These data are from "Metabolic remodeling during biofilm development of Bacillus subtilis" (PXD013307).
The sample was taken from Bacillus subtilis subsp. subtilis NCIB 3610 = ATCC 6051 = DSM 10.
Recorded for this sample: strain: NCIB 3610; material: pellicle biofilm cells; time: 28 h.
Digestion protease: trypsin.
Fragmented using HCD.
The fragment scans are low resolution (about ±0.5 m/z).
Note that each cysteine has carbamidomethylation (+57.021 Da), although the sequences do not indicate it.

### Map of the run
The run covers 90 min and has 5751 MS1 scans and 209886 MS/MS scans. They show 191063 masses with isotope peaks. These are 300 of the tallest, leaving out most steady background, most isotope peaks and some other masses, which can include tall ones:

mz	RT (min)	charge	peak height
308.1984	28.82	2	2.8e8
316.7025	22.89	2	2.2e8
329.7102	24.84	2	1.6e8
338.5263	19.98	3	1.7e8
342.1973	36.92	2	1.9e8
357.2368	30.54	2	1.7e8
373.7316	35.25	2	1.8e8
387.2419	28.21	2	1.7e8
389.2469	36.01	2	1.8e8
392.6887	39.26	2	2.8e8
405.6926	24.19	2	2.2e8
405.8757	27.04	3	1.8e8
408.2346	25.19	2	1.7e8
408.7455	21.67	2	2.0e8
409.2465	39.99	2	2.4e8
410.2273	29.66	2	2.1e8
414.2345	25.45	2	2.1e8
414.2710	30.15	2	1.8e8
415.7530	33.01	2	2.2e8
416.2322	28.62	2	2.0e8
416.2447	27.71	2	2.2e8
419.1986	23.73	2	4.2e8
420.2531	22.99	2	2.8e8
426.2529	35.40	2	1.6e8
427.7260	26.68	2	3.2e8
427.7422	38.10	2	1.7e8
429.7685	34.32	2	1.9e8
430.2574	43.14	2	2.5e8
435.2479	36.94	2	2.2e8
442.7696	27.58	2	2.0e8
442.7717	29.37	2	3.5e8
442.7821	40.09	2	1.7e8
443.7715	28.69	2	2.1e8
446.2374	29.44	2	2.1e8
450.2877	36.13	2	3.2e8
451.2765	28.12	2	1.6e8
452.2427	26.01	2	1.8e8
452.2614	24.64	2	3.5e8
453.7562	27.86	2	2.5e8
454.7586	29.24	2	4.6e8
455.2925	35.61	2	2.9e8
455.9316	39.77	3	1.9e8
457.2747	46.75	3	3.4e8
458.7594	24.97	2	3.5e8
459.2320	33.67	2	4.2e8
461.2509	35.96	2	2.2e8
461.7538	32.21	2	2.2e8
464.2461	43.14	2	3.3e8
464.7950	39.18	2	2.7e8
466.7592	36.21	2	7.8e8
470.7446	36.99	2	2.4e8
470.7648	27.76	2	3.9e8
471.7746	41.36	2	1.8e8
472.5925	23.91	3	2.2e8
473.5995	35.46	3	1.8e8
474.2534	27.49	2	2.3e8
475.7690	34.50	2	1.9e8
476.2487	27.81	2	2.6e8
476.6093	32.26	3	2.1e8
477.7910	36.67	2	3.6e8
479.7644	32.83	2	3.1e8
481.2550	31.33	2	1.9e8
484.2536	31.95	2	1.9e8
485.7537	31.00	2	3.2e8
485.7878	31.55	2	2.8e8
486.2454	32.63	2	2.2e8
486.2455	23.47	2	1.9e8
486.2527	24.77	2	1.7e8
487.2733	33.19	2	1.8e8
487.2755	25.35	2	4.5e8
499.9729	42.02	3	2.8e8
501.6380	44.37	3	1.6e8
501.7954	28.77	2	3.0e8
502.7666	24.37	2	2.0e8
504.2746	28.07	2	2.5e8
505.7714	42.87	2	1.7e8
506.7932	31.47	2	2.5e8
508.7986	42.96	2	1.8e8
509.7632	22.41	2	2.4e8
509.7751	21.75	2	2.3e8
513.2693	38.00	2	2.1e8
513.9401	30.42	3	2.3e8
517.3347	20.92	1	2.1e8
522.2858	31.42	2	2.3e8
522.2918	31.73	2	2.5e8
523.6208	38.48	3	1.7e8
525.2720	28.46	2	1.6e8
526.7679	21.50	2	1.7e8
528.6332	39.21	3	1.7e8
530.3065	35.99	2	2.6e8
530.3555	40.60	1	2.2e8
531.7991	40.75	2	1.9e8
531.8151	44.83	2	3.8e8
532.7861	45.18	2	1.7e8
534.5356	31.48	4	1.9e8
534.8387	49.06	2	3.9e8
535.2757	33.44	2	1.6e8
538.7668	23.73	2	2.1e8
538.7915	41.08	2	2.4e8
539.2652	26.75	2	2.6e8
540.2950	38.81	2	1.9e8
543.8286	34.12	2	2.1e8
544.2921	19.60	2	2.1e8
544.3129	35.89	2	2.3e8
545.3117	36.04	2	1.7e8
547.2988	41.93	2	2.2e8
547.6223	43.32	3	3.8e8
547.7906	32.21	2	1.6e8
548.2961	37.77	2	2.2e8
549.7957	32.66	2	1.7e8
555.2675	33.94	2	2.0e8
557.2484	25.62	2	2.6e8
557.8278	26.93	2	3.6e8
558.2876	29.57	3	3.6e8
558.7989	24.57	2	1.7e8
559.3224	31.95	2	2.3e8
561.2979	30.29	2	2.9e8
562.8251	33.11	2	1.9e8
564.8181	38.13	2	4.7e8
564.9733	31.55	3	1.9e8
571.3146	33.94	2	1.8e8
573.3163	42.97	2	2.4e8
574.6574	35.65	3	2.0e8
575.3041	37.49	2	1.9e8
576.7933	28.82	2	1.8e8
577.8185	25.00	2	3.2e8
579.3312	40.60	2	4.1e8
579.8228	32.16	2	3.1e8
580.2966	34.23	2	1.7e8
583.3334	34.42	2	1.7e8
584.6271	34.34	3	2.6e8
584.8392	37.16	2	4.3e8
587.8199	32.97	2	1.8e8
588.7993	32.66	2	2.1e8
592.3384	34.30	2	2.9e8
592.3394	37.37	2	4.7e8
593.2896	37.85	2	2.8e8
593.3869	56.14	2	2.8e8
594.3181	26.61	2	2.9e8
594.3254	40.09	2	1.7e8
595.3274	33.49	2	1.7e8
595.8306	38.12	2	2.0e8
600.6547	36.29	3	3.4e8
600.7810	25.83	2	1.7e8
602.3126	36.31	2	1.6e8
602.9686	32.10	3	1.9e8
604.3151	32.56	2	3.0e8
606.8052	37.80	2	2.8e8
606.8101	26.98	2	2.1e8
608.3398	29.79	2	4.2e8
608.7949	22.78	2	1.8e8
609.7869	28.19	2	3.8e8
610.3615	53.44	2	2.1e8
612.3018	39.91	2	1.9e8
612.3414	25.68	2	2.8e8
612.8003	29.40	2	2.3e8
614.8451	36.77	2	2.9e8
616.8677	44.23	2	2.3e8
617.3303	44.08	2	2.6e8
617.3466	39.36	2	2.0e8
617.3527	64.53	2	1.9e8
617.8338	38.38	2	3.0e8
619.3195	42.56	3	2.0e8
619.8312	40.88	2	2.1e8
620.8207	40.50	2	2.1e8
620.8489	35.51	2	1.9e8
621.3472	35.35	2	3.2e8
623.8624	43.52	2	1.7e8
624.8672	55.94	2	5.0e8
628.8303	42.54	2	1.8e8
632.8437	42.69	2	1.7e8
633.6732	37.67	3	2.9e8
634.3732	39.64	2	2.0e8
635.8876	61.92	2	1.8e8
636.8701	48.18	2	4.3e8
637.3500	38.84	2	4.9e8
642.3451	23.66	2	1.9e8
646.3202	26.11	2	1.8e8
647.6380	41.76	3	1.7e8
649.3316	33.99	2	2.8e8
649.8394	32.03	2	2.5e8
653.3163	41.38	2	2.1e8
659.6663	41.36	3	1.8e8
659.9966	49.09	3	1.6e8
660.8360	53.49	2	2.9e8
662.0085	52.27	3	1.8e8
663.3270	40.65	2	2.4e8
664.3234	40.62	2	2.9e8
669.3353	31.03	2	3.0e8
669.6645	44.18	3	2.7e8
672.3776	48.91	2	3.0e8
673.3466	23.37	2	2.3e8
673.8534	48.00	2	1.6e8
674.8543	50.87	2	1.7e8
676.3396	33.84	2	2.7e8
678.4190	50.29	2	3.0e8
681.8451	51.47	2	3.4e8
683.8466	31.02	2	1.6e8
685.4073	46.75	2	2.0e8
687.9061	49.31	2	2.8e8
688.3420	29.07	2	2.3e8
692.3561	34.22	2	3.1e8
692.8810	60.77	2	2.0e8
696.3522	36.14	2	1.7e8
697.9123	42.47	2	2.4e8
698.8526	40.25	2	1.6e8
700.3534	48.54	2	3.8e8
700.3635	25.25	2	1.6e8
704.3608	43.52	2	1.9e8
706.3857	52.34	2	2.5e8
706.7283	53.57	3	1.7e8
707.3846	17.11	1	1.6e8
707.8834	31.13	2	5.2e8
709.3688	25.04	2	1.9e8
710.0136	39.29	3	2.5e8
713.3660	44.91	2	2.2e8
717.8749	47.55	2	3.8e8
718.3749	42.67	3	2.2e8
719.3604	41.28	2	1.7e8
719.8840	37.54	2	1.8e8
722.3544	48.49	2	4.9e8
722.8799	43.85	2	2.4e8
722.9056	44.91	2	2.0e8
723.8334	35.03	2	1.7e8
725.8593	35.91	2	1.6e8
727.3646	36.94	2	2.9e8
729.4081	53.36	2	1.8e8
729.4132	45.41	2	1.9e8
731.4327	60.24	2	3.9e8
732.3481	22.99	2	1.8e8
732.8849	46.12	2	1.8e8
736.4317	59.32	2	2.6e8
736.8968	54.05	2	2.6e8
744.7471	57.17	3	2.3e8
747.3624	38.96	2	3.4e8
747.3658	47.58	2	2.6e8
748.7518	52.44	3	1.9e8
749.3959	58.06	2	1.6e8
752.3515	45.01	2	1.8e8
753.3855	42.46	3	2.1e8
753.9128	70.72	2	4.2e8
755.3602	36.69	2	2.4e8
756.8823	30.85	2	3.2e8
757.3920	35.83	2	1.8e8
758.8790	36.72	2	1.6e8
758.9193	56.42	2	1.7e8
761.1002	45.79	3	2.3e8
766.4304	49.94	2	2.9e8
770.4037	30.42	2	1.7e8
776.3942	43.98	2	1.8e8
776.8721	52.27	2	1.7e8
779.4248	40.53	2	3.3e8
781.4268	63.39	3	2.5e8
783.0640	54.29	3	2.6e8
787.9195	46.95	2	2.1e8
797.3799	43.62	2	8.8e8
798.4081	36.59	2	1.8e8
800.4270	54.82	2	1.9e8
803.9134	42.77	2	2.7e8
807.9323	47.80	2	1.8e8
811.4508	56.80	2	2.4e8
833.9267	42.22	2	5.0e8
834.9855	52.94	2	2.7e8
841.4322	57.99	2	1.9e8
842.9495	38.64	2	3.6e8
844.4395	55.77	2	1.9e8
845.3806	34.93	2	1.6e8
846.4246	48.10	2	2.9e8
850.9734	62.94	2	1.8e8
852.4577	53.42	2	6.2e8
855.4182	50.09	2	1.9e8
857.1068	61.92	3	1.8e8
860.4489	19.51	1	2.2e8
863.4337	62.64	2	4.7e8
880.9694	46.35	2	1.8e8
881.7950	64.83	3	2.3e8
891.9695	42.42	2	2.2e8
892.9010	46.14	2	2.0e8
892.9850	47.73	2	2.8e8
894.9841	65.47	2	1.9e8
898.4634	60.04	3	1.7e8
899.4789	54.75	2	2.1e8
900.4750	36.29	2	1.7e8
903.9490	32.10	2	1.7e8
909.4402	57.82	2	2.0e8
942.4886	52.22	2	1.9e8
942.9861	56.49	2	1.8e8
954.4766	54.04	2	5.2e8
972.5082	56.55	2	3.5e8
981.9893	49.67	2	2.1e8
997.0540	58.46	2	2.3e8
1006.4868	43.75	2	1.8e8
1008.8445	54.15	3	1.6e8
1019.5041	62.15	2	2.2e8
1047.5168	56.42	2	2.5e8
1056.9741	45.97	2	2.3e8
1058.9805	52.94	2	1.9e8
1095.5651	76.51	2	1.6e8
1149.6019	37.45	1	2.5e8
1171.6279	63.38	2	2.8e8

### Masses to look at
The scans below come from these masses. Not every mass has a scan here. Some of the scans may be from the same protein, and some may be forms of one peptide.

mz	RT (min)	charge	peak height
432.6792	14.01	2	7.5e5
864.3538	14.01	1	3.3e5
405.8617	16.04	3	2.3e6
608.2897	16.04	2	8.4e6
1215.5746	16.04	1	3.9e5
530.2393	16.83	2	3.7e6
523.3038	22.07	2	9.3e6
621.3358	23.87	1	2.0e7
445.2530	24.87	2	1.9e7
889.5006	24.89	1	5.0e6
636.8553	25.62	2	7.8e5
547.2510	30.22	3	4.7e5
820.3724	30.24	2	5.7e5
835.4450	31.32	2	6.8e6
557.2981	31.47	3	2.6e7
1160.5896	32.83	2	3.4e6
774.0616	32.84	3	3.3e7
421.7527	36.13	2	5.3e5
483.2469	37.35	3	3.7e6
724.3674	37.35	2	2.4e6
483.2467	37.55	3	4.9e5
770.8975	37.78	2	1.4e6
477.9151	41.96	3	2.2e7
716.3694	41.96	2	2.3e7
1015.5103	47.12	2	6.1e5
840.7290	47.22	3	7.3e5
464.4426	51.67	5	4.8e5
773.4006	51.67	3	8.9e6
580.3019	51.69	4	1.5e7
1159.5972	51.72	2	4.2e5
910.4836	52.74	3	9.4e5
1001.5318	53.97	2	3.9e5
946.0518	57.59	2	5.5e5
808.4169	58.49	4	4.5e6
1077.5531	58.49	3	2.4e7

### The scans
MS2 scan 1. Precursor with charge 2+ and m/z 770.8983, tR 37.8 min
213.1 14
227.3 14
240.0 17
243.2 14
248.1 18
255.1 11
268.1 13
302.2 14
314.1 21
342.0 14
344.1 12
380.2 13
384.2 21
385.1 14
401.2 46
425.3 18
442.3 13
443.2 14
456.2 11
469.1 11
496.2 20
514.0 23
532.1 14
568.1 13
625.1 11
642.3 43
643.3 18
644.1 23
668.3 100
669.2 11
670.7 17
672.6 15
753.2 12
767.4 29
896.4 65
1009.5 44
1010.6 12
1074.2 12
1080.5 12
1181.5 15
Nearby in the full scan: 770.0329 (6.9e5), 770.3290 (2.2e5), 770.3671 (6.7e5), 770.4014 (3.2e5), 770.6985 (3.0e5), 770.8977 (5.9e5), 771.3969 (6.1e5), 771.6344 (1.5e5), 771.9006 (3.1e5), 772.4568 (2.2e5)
Candidate peptides:
1) ETETAIEVPAVPER [almost certain]
From: Protein BsdD (bsdD, C0H3U9)
Assigned peaks:
213.1	b2-H2O
342.0	b3-H2O
384.2	y3-NH3 or y7++
401.2	y3
443.2	b4-H2O
532.1	b5
668.3	y6
669.2	y6 iso1
767.4	y7
896.4	y8
1009.5	y9
1010.6	y9 iso1
1080.5	y10
1181.5	y11

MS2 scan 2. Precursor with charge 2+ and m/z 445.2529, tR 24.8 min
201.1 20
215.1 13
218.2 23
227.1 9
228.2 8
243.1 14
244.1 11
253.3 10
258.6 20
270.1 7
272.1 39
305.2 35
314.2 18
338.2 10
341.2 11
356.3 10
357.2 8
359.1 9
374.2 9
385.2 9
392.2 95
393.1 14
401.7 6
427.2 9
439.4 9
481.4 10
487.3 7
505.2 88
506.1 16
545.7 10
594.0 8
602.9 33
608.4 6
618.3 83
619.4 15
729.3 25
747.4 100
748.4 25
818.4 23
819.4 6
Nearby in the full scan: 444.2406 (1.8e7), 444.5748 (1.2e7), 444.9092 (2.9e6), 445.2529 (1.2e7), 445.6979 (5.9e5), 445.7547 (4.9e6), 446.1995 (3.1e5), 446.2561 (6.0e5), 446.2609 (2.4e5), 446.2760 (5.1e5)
Candidate peptides:
1) AAELLSSAK [almost certain]
From: Isochorismate synthase DhbC (dhbC, P45744)
Assigned peaks:
201.1	y2-NH3
218.2	y2
253.3	y5++
272.1	b3
305.2	y3
374.2	y4-H2O or y7++
385.2	b4
392.2	y4
393.1	y4 iso1
487.3	y5-H2O
505.2	y5
506.1	y5 iso1
618.3	y6
619.4	y6 iso1
747.4	y7
748.4	y7 iso1
818.4	y8
819.4	y8 iso1

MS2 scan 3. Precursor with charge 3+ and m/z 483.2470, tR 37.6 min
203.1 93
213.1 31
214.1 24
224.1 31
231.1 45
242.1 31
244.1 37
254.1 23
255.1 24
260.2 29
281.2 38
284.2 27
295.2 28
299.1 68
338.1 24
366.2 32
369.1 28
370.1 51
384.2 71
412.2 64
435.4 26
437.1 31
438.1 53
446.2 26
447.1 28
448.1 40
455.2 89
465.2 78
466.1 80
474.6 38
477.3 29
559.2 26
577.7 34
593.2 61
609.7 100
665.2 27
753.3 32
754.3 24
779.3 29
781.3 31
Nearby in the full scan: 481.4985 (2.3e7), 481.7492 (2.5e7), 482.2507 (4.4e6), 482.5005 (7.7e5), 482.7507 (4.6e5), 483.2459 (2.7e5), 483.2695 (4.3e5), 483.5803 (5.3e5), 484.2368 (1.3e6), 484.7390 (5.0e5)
Candidate peptides:
1) TETM(+15.99)WHLSSVIK [highly likely]
From: Isochorismate synthase DhbC (dhbC, P45744)
Assigned peaks:
203.1	a2
231.1	b2
242.1	y2-H2O
260.2	y2
446.2	y4
477.3	precursor-H2O+++
559.2	y9++
609.7	y10++
665.2	b5

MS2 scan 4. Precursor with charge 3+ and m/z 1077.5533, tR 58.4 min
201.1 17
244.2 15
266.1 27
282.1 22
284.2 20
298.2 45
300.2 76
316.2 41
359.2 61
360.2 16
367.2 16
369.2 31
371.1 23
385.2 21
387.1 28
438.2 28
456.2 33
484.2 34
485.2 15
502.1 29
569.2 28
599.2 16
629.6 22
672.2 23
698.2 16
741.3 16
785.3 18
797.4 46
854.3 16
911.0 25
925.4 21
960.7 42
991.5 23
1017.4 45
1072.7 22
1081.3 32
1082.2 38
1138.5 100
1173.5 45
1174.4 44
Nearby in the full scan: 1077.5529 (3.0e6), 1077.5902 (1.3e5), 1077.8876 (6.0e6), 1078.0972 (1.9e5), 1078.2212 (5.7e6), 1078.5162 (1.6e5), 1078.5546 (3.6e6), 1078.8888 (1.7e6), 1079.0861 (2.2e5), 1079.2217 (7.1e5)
Candidate peptides:
1) GELSDPSVTALELAAALHPTPAVCGTPTDLAR [highly likely]
From: Isochorismate synthase DhbC (dhbC, P45744)
Assigned peaks:
282.1	b3-H2O
300.2	b3 or b6++
359.2	y3
360.2	y3 iso1
369.2	b4-H2O
387.1	b4
456.2	y4-H2O
484.2	b5-H2O
502.1	b5
569.2	y16+++
599.2	b6
672.2	y6
785.3	b8
1081.3	y21++
1173.5	y23++

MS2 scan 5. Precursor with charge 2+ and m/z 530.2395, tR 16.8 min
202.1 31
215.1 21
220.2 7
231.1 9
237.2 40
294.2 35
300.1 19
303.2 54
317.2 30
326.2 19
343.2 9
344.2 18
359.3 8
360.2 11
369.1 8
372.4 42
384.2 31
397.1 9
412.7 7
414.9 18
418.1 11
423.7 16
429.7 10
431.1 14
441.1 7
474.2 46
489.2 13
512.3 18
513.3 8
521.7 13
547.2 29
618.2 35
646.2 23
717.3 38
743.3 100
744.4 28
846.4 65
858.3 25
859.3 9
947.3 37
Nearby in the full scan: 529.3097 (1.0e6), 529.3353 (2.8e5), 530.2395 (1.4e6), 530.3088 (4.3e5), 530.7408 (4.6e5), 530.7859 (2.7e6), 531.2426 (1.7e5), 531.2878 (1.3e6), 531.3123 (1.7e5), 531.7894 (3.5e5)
Candidate peptides:
1) SNDPVEDQR [almost certain]
From: Isochorismate synthase DhbC (dhbC, P45744)
Assigned peaks:
202.1	b2
300.1	b3-NH3
303.2	y2
317.2	b3
372.4	y6++
397.1	b4-NH3
418.1	y3
429.7	y7++
547.2	y4
646.2	y5
743.3	y6
744.4	y6 iso1
858.3	y7
859.3	y7 iso1

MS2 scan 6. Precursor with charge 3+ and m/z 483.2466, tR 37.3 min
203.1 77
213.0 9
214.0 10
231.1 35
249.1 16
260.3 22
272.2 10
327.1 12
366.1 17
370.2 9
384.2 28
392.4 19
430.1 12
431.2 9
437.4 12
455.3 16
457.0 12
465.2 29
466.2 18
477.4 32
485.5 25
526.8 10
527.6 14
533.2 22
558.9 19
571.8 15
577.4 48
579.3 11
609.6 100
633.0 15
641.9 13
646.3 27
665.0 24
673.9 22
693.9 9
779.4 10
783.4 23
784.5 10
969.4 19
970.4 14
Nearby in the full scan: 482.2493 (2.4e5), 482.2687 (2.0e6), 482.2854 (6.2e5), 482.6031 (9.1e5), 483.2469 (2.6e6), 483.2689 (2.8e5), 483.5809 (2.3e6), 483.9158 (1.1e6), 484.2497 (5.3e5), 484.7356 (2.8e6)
Same precursor as scan 3 and at about the same time. The peaks in common include that scan's b2, y2, y9++ and y10++.
Candidate peptides:
1) TETM(+15.99)WHLSSVIK [almost certain]
From: Isochorismate synthase DhbC (dhbC, P45744)
Assigned peaks:
203.1	a2
213.0	b2-H2O
231.1	b2
260.3	y2
392.4	y7++
477.4	precursor-H2O+++
485.5	y8++
533.2	y5
558.9	y9++
609.6	y10++
646.3	y6
665.0	b5 or y11-H2O++
673.9	y11++
783.4	y7
784.5	y7 iso1
969.4	y8
970.4	y8 iso1

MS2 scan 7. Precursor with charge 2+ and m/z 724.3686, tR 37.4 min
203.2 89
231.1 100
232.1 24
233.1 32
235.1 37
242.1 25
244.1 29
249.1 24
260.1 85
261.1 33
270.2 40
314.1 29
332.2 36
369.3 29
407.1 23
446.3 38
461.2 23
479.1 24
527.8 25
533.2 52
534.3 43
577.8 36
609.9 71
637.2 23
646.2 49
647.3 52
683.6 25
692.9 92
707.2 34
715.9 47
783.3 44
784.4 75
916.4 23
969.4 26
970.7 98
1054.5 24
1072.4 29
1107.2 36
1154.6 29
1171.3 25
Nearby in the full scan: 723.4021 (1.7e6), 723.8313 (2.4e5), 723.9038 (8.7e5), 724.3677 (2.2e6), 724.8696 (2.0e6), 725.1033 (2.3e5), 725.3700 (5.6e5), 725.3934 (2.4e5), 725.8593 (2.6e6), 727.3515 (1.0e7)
The same neutral mass as scan 3, at another charge and at about the same time. Shared peaks include that scan's b2, y2 and y4.
Candidate peptides:
1) TETM(+15.99)WHLSSVIK [almost certain]
From: Isochorismate synthase DhbC (dhbC, P45744)
Assigned peaks:
203.2	a2
231.1	b2
242.1	y2-H2O
260.1	y2
314.1	b3-H2O
332.2	b3
446.3	y4
461.2	b4-H2O
479.1	b4
533.2	y5
637.2	a5
646.2	y6
647.3	b5-H2O
783.3	y7
969.4	y8

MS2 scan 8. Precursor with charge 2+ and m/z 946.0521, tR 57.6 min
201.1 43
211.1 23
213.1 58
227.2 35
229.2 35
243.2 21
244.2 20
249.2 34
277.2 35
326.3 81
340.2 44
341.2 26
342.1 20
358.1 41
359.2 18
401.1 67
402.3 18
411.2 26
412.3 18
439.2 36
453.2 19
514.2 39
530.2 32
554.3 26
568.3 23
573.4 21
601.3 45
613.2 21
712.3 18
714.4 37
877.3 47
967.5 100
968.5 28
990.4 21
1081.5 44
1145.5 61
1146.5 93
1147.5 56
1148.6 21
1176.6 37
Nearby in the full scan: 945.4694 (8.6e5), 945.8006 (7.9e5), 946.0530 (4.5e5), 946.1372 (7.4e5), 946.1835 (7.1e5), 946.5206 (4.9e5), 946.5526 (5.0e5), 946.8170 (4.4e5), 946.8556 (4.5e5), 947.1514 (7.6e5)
Candidate peptides:
1) VLLILEENPSAVVLPER [almost certain]
From: Catechol-2,3-dioxygenase (catE, P54721)
Assigned peaks:
213.1	b2
326.3	b3
401.1	y3
402.3	y3 iso1
411.2	a4
439.2	b4
514.2	y4
613.2	y5
712.3	y6
967.5	y9
968.5	y9 iso1
1081.5	y10

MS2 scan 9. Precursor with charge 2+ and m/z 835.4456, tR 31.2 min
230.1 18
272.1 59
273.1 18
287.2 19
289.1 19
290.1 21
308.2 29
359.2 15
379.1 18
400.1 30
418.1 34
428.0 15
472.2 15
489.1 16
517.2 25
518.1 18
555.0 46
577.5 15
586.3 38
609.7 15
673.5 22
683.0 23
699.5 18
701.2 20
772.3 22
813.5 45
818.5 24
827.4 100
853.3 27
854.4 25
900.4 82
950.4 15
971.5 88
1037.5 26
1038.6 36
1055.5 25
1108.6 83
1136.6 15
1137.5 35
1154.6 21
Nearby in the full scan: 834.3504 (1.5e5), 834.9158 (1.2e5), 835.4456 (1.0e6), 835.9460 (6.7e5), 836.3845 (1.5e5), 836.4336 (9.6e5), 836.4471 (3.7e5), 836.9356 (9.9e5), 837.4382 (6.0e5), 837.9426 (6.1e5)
Candidate peptides:
1) MGTQVVSNPLAGSRPR [highly likely]
From: Isochorismate synthase DhbC (dhbC, P45744)
Assigned peaks:
272.1	y2
290.1	b3
400.1	b4-H2O
418.1	b4
489.1	a5
517.2	b5
577.5	y11++
827.4	precursor-NH3++
853.3	y8
950.4	y9-NH3
1037.5	y10-NH3
1136.6	y11-NH3
1137.5	b12-H2O

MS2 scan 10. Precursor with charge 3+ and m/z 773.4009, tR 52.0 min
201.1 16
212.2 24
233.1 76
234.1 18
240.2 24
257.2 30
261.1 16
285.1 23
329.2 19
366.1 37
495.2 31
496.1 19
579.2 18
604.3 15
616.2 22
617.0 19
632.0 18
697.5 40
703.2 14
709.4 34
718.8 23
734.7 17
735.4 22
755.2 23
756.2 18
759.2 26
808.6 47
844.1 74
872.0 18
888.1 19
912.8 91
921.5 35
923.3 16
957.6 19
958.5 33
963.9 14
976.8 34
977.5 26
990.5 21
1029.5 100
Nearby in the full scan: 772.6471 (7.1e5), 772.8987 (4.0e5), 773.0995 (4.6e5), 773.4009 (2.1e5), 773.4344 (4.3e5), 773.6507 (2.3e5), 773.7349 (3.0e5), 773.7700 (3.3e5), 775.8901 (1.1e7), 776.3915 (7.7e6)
Candidate peptides:
1) DLHEHAVVADAVAAALRPFCR [almost certain]
From: Isochorismate synthase DhbC (dhbC, P45744)
Assigned peaks:
201.1	a2
366.1	b3
495.2	b4
579.2	y4
604.3	a5
616.2	y11++
697.5	y19+++
703.2	b6
709.4	y13++
735.4	y5
759.2	y14++
808.6	y15++
844.1	y16++
912.8	y17++
976.8	y18++
990.5	y8

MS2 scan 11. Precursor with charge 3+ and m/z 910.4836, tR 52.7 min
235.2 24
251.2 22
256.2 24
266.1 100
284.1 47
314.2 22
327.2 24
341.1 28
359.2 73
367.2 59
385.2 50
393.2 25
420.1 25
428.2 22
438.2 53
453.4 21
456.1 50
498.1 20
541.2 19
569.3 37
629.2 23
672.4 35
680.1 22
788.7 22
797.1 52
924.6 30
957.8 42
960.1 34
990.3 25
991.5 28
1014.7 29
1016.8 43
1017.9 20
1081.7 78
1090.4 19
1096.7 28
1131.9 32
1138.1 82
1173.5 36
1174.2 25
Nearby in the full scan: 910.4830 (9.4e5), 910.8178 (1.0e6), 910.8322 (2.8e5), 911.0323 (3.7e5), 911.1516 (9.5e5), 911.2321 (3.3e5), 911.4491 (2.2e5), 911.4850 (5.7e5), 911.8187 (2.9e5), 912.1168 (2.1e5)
Against scan 4, the neutral mass is about 501.21 Da lighter. Shared peaks include scan 4's y3, y6 and y23++. Shifted by that mass: that scan's b8 to 284.1 (b3 here).
Candidate peptides:
1) PSVTALELAAALHPTPAVCGTPTDLAR [almost certain]
From: Isochorismate synthase DhbC (dhbC, P45744)
Assigned peaks:
266.1	b3-H2O
284.1	b3
341.1	y3-H2O
359.2	y3
367.2	b4-H2O
385.2	b4
428.2	a5
438.2	b5-H2O
456.1	b5
541.2	a6
569.3	b6
672.4	y6
680.1	y13++
797.1	y15++
924.6	y18++
960.1	y19++
990.3	y9
1016.8	y20++
1138.1	y22++
1173.5	y23++

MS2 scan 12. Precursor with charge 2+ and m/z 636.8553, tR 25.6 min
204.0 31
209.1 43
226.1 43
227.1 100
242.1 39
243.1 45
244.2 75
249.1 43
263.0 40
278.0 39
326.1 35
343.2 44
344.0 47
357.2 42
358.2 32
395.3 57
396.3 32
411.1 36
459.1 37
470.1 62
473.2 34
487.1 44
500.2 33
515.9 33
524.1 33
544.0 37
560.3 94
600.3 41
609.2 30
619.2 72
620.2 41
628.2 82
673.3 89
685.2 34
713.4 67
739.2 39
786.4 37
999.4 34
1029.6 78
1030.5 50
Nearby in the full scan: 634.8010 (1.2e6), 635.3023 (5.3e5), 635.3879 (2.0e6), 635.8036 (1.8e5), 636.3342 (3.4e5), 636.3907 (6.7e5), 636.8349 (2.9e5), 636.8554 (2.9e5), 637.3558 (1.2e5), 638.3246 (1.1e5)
Candidate peptides:
1) SRNELISQAVR [almost certain]
From: Antitoxin EndoAI (ndoAI, P96621)
Assigned peaks:
226.1	b2-H2O
227.1	b2-NH3
244.2	b2
473.2	y4
487.1	b4
560.3	y5
600.3	b5
628.2	precursor-H2O++
673.3	y6
713.4	b6
786.4	y7
1029.6	y9
1030.5	y9 iso1

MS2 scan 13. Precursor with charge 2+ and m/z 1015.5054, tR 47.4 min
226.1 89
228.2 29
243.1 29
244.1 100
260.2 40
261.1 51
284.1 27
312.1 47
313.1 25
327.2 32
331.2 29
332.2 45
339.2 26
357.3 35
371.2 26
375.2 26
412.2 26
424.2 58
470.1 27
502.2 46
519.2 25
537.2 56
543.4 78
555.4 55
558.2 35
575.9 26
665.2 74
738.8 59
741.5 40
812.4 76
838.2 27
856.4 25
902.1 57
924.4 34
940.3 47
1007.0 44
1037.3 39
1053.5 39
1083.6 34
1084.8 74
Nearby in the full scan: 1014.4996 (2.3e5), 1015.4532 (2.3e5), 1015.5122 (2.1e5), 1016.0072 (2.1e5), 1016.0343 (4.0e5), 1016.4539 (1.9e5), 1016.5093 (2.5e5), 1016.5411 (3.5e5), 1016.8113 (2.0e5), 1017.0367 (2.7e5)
Candidate peptides: no reliable match

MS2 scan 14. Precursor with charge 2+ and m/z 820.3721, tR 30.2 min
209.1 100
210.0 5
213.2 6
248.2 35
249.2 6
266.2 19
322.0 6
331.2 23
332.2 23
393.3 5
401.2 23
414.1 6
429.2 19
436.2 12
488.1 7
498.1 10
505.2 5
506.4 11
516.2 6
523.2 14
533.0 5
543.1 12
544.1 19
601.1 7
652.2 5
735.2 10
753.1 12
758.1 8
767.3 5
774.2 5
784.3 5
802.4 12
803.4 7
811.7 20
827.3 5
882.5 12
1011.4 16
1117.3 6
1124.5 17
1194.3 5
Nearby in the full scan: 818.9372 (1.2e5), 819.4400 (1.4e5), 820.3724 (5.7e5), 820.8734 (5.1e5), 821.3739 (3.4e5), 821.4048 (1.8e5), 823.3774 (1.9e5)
Candidate peptides:
1) HAGYSIEETENSFR [almost certain]
From: Catechol-2,3-dioxygenase (catE, P54721)
Assigned peaks:
209.1	b2
248.2	b3-H2O
266.2	b3
401.2	a4
429.2	b4
488.1	a5
498.1	b5-H2O
505.2	y4-H2O
506.4	y8++
516.2	b5
523.2	y4
652.2	y5
882.5	y7
1011.4	y8
1124.5	y9

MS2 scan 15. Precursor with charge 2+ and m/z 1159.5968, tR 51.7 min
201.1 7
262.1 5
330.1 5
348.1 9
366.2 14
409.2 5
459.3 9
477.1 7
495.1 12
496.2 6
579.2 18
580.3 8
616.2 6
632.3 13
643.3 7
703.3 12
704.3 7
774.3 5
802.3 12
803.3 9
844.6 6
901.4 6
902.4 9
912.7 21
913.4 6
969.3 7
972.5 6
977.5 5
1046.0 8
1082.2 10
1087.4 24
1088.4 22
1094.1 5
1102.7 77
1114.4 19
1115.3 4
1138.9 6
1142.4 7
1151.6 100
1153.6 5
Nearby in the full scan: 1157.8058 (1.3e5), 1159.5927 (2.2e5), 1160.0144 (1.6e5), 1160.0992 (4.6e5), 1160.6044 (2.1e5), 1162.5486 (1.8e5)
Same neutral mass as scan 10, in a different charge state and at about the same time. Recurring here: scan 10's b3, b4, b6, y4, y11++ and y17++.
Candidate peptides:
1) DLHEHAVVADAVAAALRPFCR [almost certain]
From: Isochorismate synthase DhbC (dhbC, P45744)
Assigned peaks:
201.1	a2
348.1	b3-H2O
366.2	b3
477.1	b4-H2O
495.1	b4
579.2	y4
580.3	y4 iso1
616.2	y11++
632.3	b5
703.3	b6
774.3	a7
802.3	b7
901.4	b8
902.4	y7-NH3
912.7	y17++
977.5	y18++
1087.4	b10
1151.6	precursor-NH3++

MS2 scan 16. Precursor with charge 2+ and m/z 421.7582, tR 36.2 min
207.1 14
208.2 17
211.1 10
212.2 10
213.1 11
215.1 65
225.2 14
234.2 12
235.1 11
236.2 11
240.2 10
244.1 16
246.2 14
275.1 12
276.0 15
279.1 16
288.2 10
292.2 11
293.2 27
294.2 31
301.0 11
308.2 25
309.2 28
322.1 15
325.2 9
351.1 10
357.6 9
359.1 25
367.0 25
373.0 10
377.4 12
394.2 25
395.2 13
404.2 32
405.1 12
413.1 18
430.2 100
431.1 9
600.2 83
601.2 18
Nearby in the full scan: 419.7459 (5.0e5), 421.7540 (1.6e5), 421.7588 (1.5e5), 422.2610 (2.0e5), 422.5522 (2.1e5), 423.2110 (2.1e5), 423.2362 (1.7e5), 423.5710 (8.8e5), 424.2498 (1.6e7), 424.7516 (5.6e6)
Candidate peptides:
1) ELGIALAR [almost certain]
From: Catechol-2,3-dioxygenase (catE, P54721)
Assigned peaks:
215.1	a2
246.2	y2
359.1	y3
430.2	y4
431.1	y4 iso1
600.2	y6
601.2	y6 iso1

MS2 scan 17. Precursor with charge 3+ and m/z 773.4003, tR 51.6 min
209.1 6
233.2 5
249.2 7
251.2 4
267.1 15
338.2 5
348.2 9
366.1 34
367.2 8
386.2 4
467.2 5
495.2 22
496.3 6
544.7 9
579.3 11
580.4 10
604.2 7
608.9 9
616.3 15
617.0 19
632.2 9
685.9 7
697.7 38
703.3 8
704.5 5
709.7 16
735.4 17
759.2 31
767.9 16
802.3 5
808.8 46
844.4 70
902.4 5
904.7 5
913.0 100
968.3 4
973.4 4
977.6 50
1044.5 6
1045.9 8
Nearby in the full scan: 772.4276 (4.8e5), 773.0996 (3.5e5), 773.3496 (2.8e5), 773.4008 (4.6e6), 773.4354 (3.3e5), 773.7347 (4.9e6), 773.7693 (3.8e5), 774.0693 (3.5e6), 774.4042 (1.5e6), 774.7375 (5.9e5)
The same neutral mass as scan 15, in a different charge state and at about the same time. Recurring here: scan 15's b3, b4, b5, b6, b7, y4 and y11++.
Candidate peptides:
1) DLHEHAVVADAVAAALRPFCR [almost certain]
From: Isochorismate synthase DhbC (dhbC, P45744)
Assigned peaks:
338.2	a3
348.2	b3-H2O
366.1	b3
367.2	b3 iso1
495.2	b4
496.3	b4 iso1
544.7	b10++
579.3	y4
608.9	y17+++
616.3	y11++
632.2	b5
697.7	y19+++
703.3	b6
709.7	y13++ or b20-H2O+++
735.4	y5
759.2	y14++
802.3	b7
808.8	y15++
844.4	y16++
902.4	y7-NH3
973.4	y8-NH3
1044.5	y9-NH3

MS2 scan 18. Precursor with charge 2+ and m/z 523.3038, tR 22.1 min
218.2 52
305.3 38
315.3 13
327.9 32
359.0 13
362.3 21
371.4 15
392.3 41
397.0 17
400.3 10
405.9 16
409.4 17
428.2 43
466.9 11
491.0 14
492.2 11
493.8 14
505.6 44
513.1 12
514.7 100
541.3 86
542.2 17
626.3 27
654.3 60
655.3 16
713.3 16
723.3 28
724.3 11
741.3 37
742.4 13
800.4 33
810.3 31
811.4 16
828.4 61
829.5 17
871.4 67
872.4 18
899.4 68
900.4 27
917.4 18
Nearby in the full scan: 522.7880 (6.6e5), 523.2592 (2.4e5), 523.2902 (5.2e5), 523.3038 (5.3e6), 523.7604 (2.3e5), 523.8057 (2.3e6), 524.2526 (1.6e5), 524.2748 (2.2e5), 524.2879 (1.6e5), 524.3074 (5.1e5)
Relative to scan 2, the neutral mass is about 156.10 Da heavier. Recurring here: scan 2's y2, y3 and y4. Moved by the same mass: that scan's b3 to 428.2 (b4 here), b4 to 541.3 (b5 here).
Candidate peptides:
1) RAAELLSSAK [almost certain]
From: Isochorismate synthase DhbC (dhbC, P45744)
Assigned peaks:
218.2	y2
305.3	y3
327.9	b6++
371.4	b7++
392.3	y4
400.3	a4
428.2	b4
514.7	precursor-H2O++
541.3	b5
542.2	b5 iso1
654.3	b6
655.3	b6 iso1
723.3	b7-H2O
724.3	b7-H2O iso1
741.3	b7
742.4	b7 iso1
828.4	b8
829.5	b8 iso1
899.4	b9
900.4	b9 iso1

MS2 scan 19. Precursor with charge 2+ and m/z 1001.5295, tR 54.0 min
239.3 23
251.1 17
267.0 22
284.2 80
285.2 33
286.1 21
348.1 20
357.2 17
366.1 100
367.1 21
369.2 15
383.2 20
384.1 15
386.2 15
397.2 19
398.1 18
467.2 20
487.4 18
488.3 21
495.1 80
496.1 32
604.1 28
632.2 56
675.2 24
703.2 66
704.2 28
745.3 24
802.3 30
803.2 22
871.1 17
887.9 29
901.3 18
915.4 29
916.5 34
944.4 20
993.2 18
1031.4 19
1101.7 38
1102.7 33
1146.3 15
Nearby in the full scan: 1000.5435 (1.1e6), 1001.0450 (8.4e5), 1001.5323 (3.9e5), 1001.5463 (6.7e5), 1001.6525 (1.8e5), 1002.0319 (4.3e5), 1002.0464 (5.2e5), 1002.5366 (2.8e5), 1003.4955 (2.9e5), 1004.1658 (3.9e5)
Against scan 15, the neutral mass is about 316.13 Da lighter. Recurring here: that scan's b3, b4, b5, b6, b7 and b8.
Candidate peptides:
1) DLHEHAVVADAVAAALRPF [almost certain]
From: Isochorismate synthase DhbC (dhbC, P45744)
Assigned peaks:
348.1	b3-H2O
366.1	b3
367.1	b3 iso1
467.2	a4
495.1	b4
496.1	b4 iso1
632.2	b5
675.2	a6
703.2	b6
704.2	b6 iso1
745.3	y7
802.3	b7
901.3	b8
915.4	y9
944.4	a9 or y18++
1101.7	y11
1102.7	y11 iso1

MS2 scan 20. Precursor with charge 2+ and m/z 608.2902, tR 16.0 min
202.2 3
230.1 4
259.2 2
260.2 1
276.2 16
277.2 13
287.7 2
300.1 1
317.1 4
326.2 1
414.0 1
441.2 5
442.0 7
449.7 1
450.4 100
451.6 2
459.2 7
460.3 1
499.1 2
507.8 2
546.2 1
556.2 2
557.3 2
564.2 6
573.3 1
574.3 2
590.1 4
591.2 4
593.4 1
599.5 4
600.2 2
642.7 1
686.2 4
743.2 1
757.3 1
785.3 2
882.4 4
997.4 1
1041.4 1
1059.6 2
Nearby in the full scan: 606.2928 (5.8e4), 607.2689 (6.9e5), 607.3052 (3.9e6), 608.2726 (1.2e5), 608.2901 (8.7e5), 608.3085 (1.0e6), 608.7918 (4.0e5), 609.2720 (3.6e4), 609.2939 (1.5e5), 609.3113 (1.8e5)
Compared with scan 5, this peptide measures about 156.10 Da heavier. Shared peaks include scan 5's b2 and b3. Shifted by that mass, divided by the ion's charge: that scan's y2 to 459.2 (y3 here), y3 to 574.3 (y4 here), y6++ to 450.4 (y7++ here), y7++ to 507.8 (y8++ here).
Candidate peptides:
1) SNDPVEDQRR [almost certain]
From: Isochorismate synthase DhbC (dhbC, P45744)
Assigned peaks:
202.2	b2
317.1	b3
450.4	y7++
459.2	y3
460.3	y3 iso1
507.8	y8++
574.3	y4
686.2	y5-NH3
882.4	y7-NH3

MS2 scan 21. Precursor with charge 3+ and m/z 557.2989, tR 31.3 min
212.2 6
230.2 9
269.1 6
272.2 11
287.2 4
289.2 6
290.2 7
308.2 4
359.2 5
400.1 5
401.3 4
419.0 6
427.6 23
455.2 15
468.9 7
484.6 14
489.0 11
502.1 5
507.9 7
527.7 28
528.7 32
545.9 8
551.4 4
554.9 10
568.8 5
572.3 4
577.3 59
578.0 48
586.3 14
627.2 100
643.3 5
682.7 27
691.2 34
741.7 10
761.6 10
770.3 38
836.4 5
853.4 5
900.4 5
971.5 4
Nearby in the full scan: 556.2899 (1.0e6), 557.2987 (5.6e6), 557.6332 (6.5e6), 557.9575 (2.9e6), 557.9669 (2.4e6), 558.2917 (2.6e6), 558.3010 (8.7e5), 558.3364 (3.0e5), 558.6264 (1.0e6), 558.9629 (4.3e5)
Same neutral mass as scan 9, in a different charge state and at about the same time. The peaks in common include scan 9's b3, y2, y8 and y11++.
Candidate peptides:
1) MGTQVVSNPLAGSRPR [almost certain]
From: Isochorismate synthase DhbC (dhbC, P45744)
Assigned peaks:
272.2	y2
290.2	b3
427.6	y8++
484.6	y9++
527.7	y10++
551.4	precursor-H2O+++
572.3	y5
577.3	y11++
627.2	y12++
643.3	y6
691.2	y13++
741.7	y14++
770.3	y15++
836.4	y8-NH3
853.4	y8

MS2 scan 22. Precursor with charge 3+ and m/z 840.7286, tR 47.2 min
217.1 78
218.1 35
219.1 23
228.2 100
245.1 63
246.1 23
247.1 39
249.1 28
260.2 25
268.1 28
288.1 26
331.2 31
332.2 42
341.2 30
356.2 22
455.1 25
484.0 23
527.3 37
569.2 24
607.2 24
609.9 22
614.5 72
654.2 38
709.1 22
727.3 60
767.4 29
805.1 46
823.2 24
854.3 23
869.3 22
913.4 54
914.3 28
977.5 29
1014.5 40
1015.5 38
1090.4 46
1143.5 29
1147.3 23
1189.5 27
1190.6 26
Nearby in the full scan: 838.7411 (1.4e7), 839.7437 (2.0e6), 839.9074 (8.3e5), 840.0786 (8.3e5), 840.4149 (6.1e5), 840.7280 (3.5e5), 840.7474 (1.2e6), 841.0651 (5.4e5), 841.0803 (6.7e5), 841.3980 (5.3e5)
Candidate peptides:
1) INLNISSEAHFAECEAETTVER [about even]
From: Antitoxin EndoAI (ndoAI, P96621), if the peptide is right
Assigned peaks:
228.2	b2
341.2	b3
455.1	b4
527.3	y13+++
727.3	y19+++
805.1	y7
854.3	b8-NH3
1090.4	y19++
1147.3	y20++

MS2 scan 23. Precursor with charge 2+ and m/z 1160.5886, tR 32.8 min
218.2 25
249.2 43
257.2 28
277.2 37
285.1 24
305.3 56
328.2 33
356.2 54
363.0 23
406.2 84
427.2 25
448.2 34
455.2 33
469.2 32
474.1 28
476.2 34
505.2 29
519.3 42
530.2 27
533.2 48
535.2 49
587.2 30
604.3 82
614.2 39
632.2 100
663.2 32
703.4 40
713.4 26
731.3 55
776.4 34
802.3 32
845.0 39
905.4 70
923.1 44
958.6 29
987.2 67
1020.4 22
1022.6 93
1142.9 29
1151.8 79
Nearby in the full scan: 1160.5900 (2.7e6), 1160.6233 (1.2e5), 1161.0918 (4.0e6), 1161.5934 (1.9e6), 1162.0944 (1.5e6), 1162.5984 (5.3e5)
Candidate peptides:
1) LYAGAGVVAGSKPEDELQETSAK [almost certain]
From: Isochorismate synthase DhbC (dhbC, P45744)
Assigned peaks:
218.2	y2
249.2	a2
277.2	b2
305.3	y3
406.2	y4
476.2	b5
505.2	a6
533.2	b6
535.2	y5
604.3	a7
614.2	b7-H2O
632.2	b7
663.2	y6
703.4	a8
713.4	b8-H2O
731.3	b8
776.4	y7
802.3	b9
845.0	y16++
905.4	y8
923.1	y18++
958.6	y19++
987.2	y20++
1020.4	y9
1022.6	y21++
1151.8	precursor-H2O++

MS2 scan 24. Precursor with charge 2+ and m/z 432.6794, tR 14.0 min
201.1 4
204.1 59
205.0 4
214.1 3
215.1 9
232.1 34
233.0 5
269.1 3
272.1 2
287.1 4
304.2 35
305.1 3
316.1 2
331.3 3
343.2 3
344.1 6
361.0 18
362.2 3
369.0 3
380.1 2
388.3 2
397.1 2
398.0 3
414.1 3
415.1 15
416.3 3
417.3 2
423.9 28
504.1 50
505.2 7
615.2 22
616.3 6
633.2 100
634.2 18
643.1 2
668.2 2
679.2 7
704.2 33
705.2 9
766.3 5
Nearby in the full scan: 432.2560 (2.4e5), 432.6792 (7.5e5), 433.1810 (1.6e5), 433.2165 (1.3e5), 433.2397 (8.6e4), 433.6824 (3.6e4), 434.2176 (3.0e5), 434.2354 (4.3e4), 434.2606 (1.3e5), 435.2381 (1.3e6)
Candidate peptides:
1) CAEAEER [almost certain]
From: Isochorismate synthase DhbC (dhbC, P45744)
Assigned peaks:
204.1	a2
214.1	b2-H2O
232.1	b2
287.1	y2-NH3
304.2	y2
343.2	b3-H2O
361.0	b3
414.1	b4-H2O
415.1	y3-H2O
416.3	y3-H2O iso1
423.9	precursor-H2O++
504.1	y4
505.2	y4 iso1
615.2	y5-H2O
616.3	y5-H2O iso1
633.2	y5
634.2	y5 iso1
704.2	y6
705.2	y6 iso1

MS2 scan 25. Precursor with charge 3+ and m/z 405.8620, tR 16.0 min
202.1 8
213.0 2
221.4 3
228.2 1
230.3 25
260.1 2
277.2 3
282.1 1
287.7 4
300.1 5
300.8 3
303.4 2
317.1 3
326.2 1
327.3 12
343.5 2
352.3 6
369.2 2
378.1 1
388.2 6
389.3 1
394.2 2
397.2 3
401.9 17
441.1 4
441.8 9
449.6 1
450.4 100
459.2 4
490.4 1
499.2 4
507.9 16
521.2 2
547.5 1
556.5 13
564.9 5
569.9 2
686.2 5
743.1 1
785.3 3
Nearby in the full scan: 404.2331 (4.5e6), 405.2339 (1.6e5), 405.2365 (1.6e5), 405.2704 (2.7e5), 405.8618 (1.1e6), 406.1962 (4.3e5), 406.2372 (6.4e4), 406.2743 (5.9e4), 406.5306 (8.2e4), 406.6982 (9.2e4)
Same neutral mass as scan 20, at another charge and at about the same time. The peaks in common include scan 20's b2, b3, y3, y7++ and y8++.
Candidate peptides:
1) SNDPVEDQRR [almost certain]
From: Isochorismate synthase DhbC (dhbC, P45744)
Assigned peaks:
202.1	b2
230.3	y3++
287.7	y4++
300.1	b3-NH3
317.1	b3
352.3	y5++
397.2	b4-NH3
401.9	y6++
450.4	y7++
459.2	y3
507.9	y8++
564.9	y9++

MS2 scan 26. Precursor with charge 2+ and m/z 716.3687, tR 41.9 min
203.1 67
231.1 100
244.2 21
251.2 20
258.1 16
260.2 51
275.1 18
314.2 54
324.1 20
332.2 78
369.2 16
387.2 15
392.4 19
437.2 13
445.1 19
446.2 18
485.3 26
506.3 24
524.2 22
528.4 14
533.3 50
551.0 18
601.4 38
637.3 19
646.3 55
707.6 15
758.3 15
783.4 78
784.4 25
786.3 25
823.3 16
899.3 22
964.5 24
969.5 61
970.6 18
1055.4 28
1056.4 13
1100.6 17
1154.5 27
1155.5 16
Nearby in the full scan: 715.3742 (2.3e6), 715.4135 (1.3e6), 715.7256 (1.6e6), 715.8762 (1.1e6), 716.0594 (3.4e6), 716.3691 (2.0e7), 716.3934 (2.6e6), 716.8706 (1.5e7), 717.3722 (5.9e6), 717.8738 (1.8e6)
Compared with scan 6, this peptide measures about 16.00 Da lighter. Recurring here: that scan's b2, y2, y5, y6, y7, y7++, y8 and y8++. Moved by the same mass, divided by the ion's charge: that scan's y9++ to 551.0, y10++ to 601.4.
Candidate peptides:
1) TETMWHLSSVIK [almost certain]
From: Isochorismate synthase DhbC (dhbC, P45744)
Assigned peaks:
203.1	a2
231.1	b2
260.2	y2
314.2	b3-H2O
332.2	b3
392.4	y7++
445.1	b4-H2O
485.3	y8++
533.3	y5
551.0	y9++
601.4	y10++
646.3	y6
707.6	precursor-H2O++
758.3	a6
783.4	y7
784.4	y7 iso1
786.3	b6
899.3	b7
969.5	y8
970.6	y8 iso1
1055.4	b9-H2O
1056.4	b9-H2O iso1
1100.6	y9
1154.5	b10-H2O
1155.5	b10-H2O iso1

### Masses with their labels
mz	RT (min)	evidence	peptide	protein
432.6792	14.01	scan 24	CAEAEER	dhbC
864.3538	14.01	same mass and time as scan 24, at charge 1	CAEAEER	dhbC
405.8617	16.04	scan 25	SNDPVEDQRR	dhbC
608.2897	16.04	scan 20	SNDPVEDQRR	dhbC
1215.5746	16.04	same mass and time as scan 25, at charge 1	SNDPVEDQRR	dhbC
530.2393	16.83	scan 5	SNDPVEDQR	dhbC
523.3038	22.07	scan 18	RAAELLSSAK	dhbC
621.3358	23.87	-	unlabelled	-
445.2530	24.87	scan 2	AAELLSSAK	dhbC
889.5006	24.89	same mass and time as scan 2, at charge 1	AAELLSSAK	dhbC
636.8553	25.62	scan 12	SRNELISQAVR	ndoAI
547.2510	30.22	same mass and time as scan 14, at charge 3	HAGYSIEETENSFR	catE
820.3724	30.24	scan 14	HAGYSIEETENSFR	catE
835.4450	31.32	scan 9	MGTQVVSNPLAGSRPR	dhbC
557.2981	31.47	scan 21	MGTQVVSNPLAGSRPR	dhbC
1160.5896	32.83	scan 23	LYAGAGVVAGSKPEDELQETSAK	dhbC
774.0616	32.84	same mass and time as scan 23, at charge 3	LYAGAGVVAGSKPEDELQETSAK	dhbC
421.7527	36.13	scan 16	ELGIALAR	catE
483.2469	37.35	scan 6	TETM(+15.99)WHLSSVIK	dhbC
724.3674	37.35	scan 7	TETM(+15.99)WHLSSVIK	dhbC
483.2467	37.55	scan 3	TETM(+15.99)WHLSSVIK	dhbC
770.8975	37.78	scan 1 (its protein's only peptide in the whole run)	ETETAIEVPAVPER	bsdD (rests on one peptide)
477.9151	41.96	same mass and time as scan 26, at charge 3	TETMWHLSSVIK	dhbC
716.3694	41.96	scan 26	TETMWHLSSVIK	dhbC
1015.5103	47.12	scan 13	unlabelled	-
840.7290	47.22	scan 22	INLNISSEAHFAECEAETTVER (uncertain)	ndoAI, if the peptide is right
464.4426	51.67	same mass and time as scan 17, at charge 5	DLHEHAVVADAVAAALRPFCR	dhbC
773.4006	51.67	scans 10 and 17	DLHEHAVVADAVAAALRPFCR	dhbC
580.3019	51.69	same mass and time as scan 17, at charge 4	DLHEHAVVADAVAAALRPFCR	dhbC
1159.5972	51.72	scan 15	DLHEHAVVADAVAAALRPFCR	dhbC
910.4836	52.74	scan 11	PSVTALELAAALHPTPAVCGTPTDLAR	dhbC
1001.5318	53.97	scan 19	DLHEHAVVADAVAAALRPF	dhbC
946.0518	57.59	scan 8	VLLILEENPSAVVLPER	catE
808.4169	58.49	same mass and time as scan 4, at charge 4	GELSDPSVTALELAAALHPTPAVCGTPTDLAR	dhbC
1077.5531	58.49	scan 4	GELSDPSVTALELAAALHPTPAVCGTPTDLAR	dhbC

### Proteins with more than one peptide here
- Scans 2, 3, 4, 5, 6, 7, 9, 10, 11, 15, 17, 18, 19, 20, 21, 23, 24, 25 and 26: 12 peptides of Isochorismate synthase DhbC (dhbC, P45744). These scans cover residues 207-262, 275-318, 353-359 and 363-385 of its 398 residues.
- Scans 8, 14 and 16: 3 peptides of Catechol-2,3-dioxygenase (catE, P54721). These scans cover residues 52-68, 85-92 and 258-271 of its 285 residues.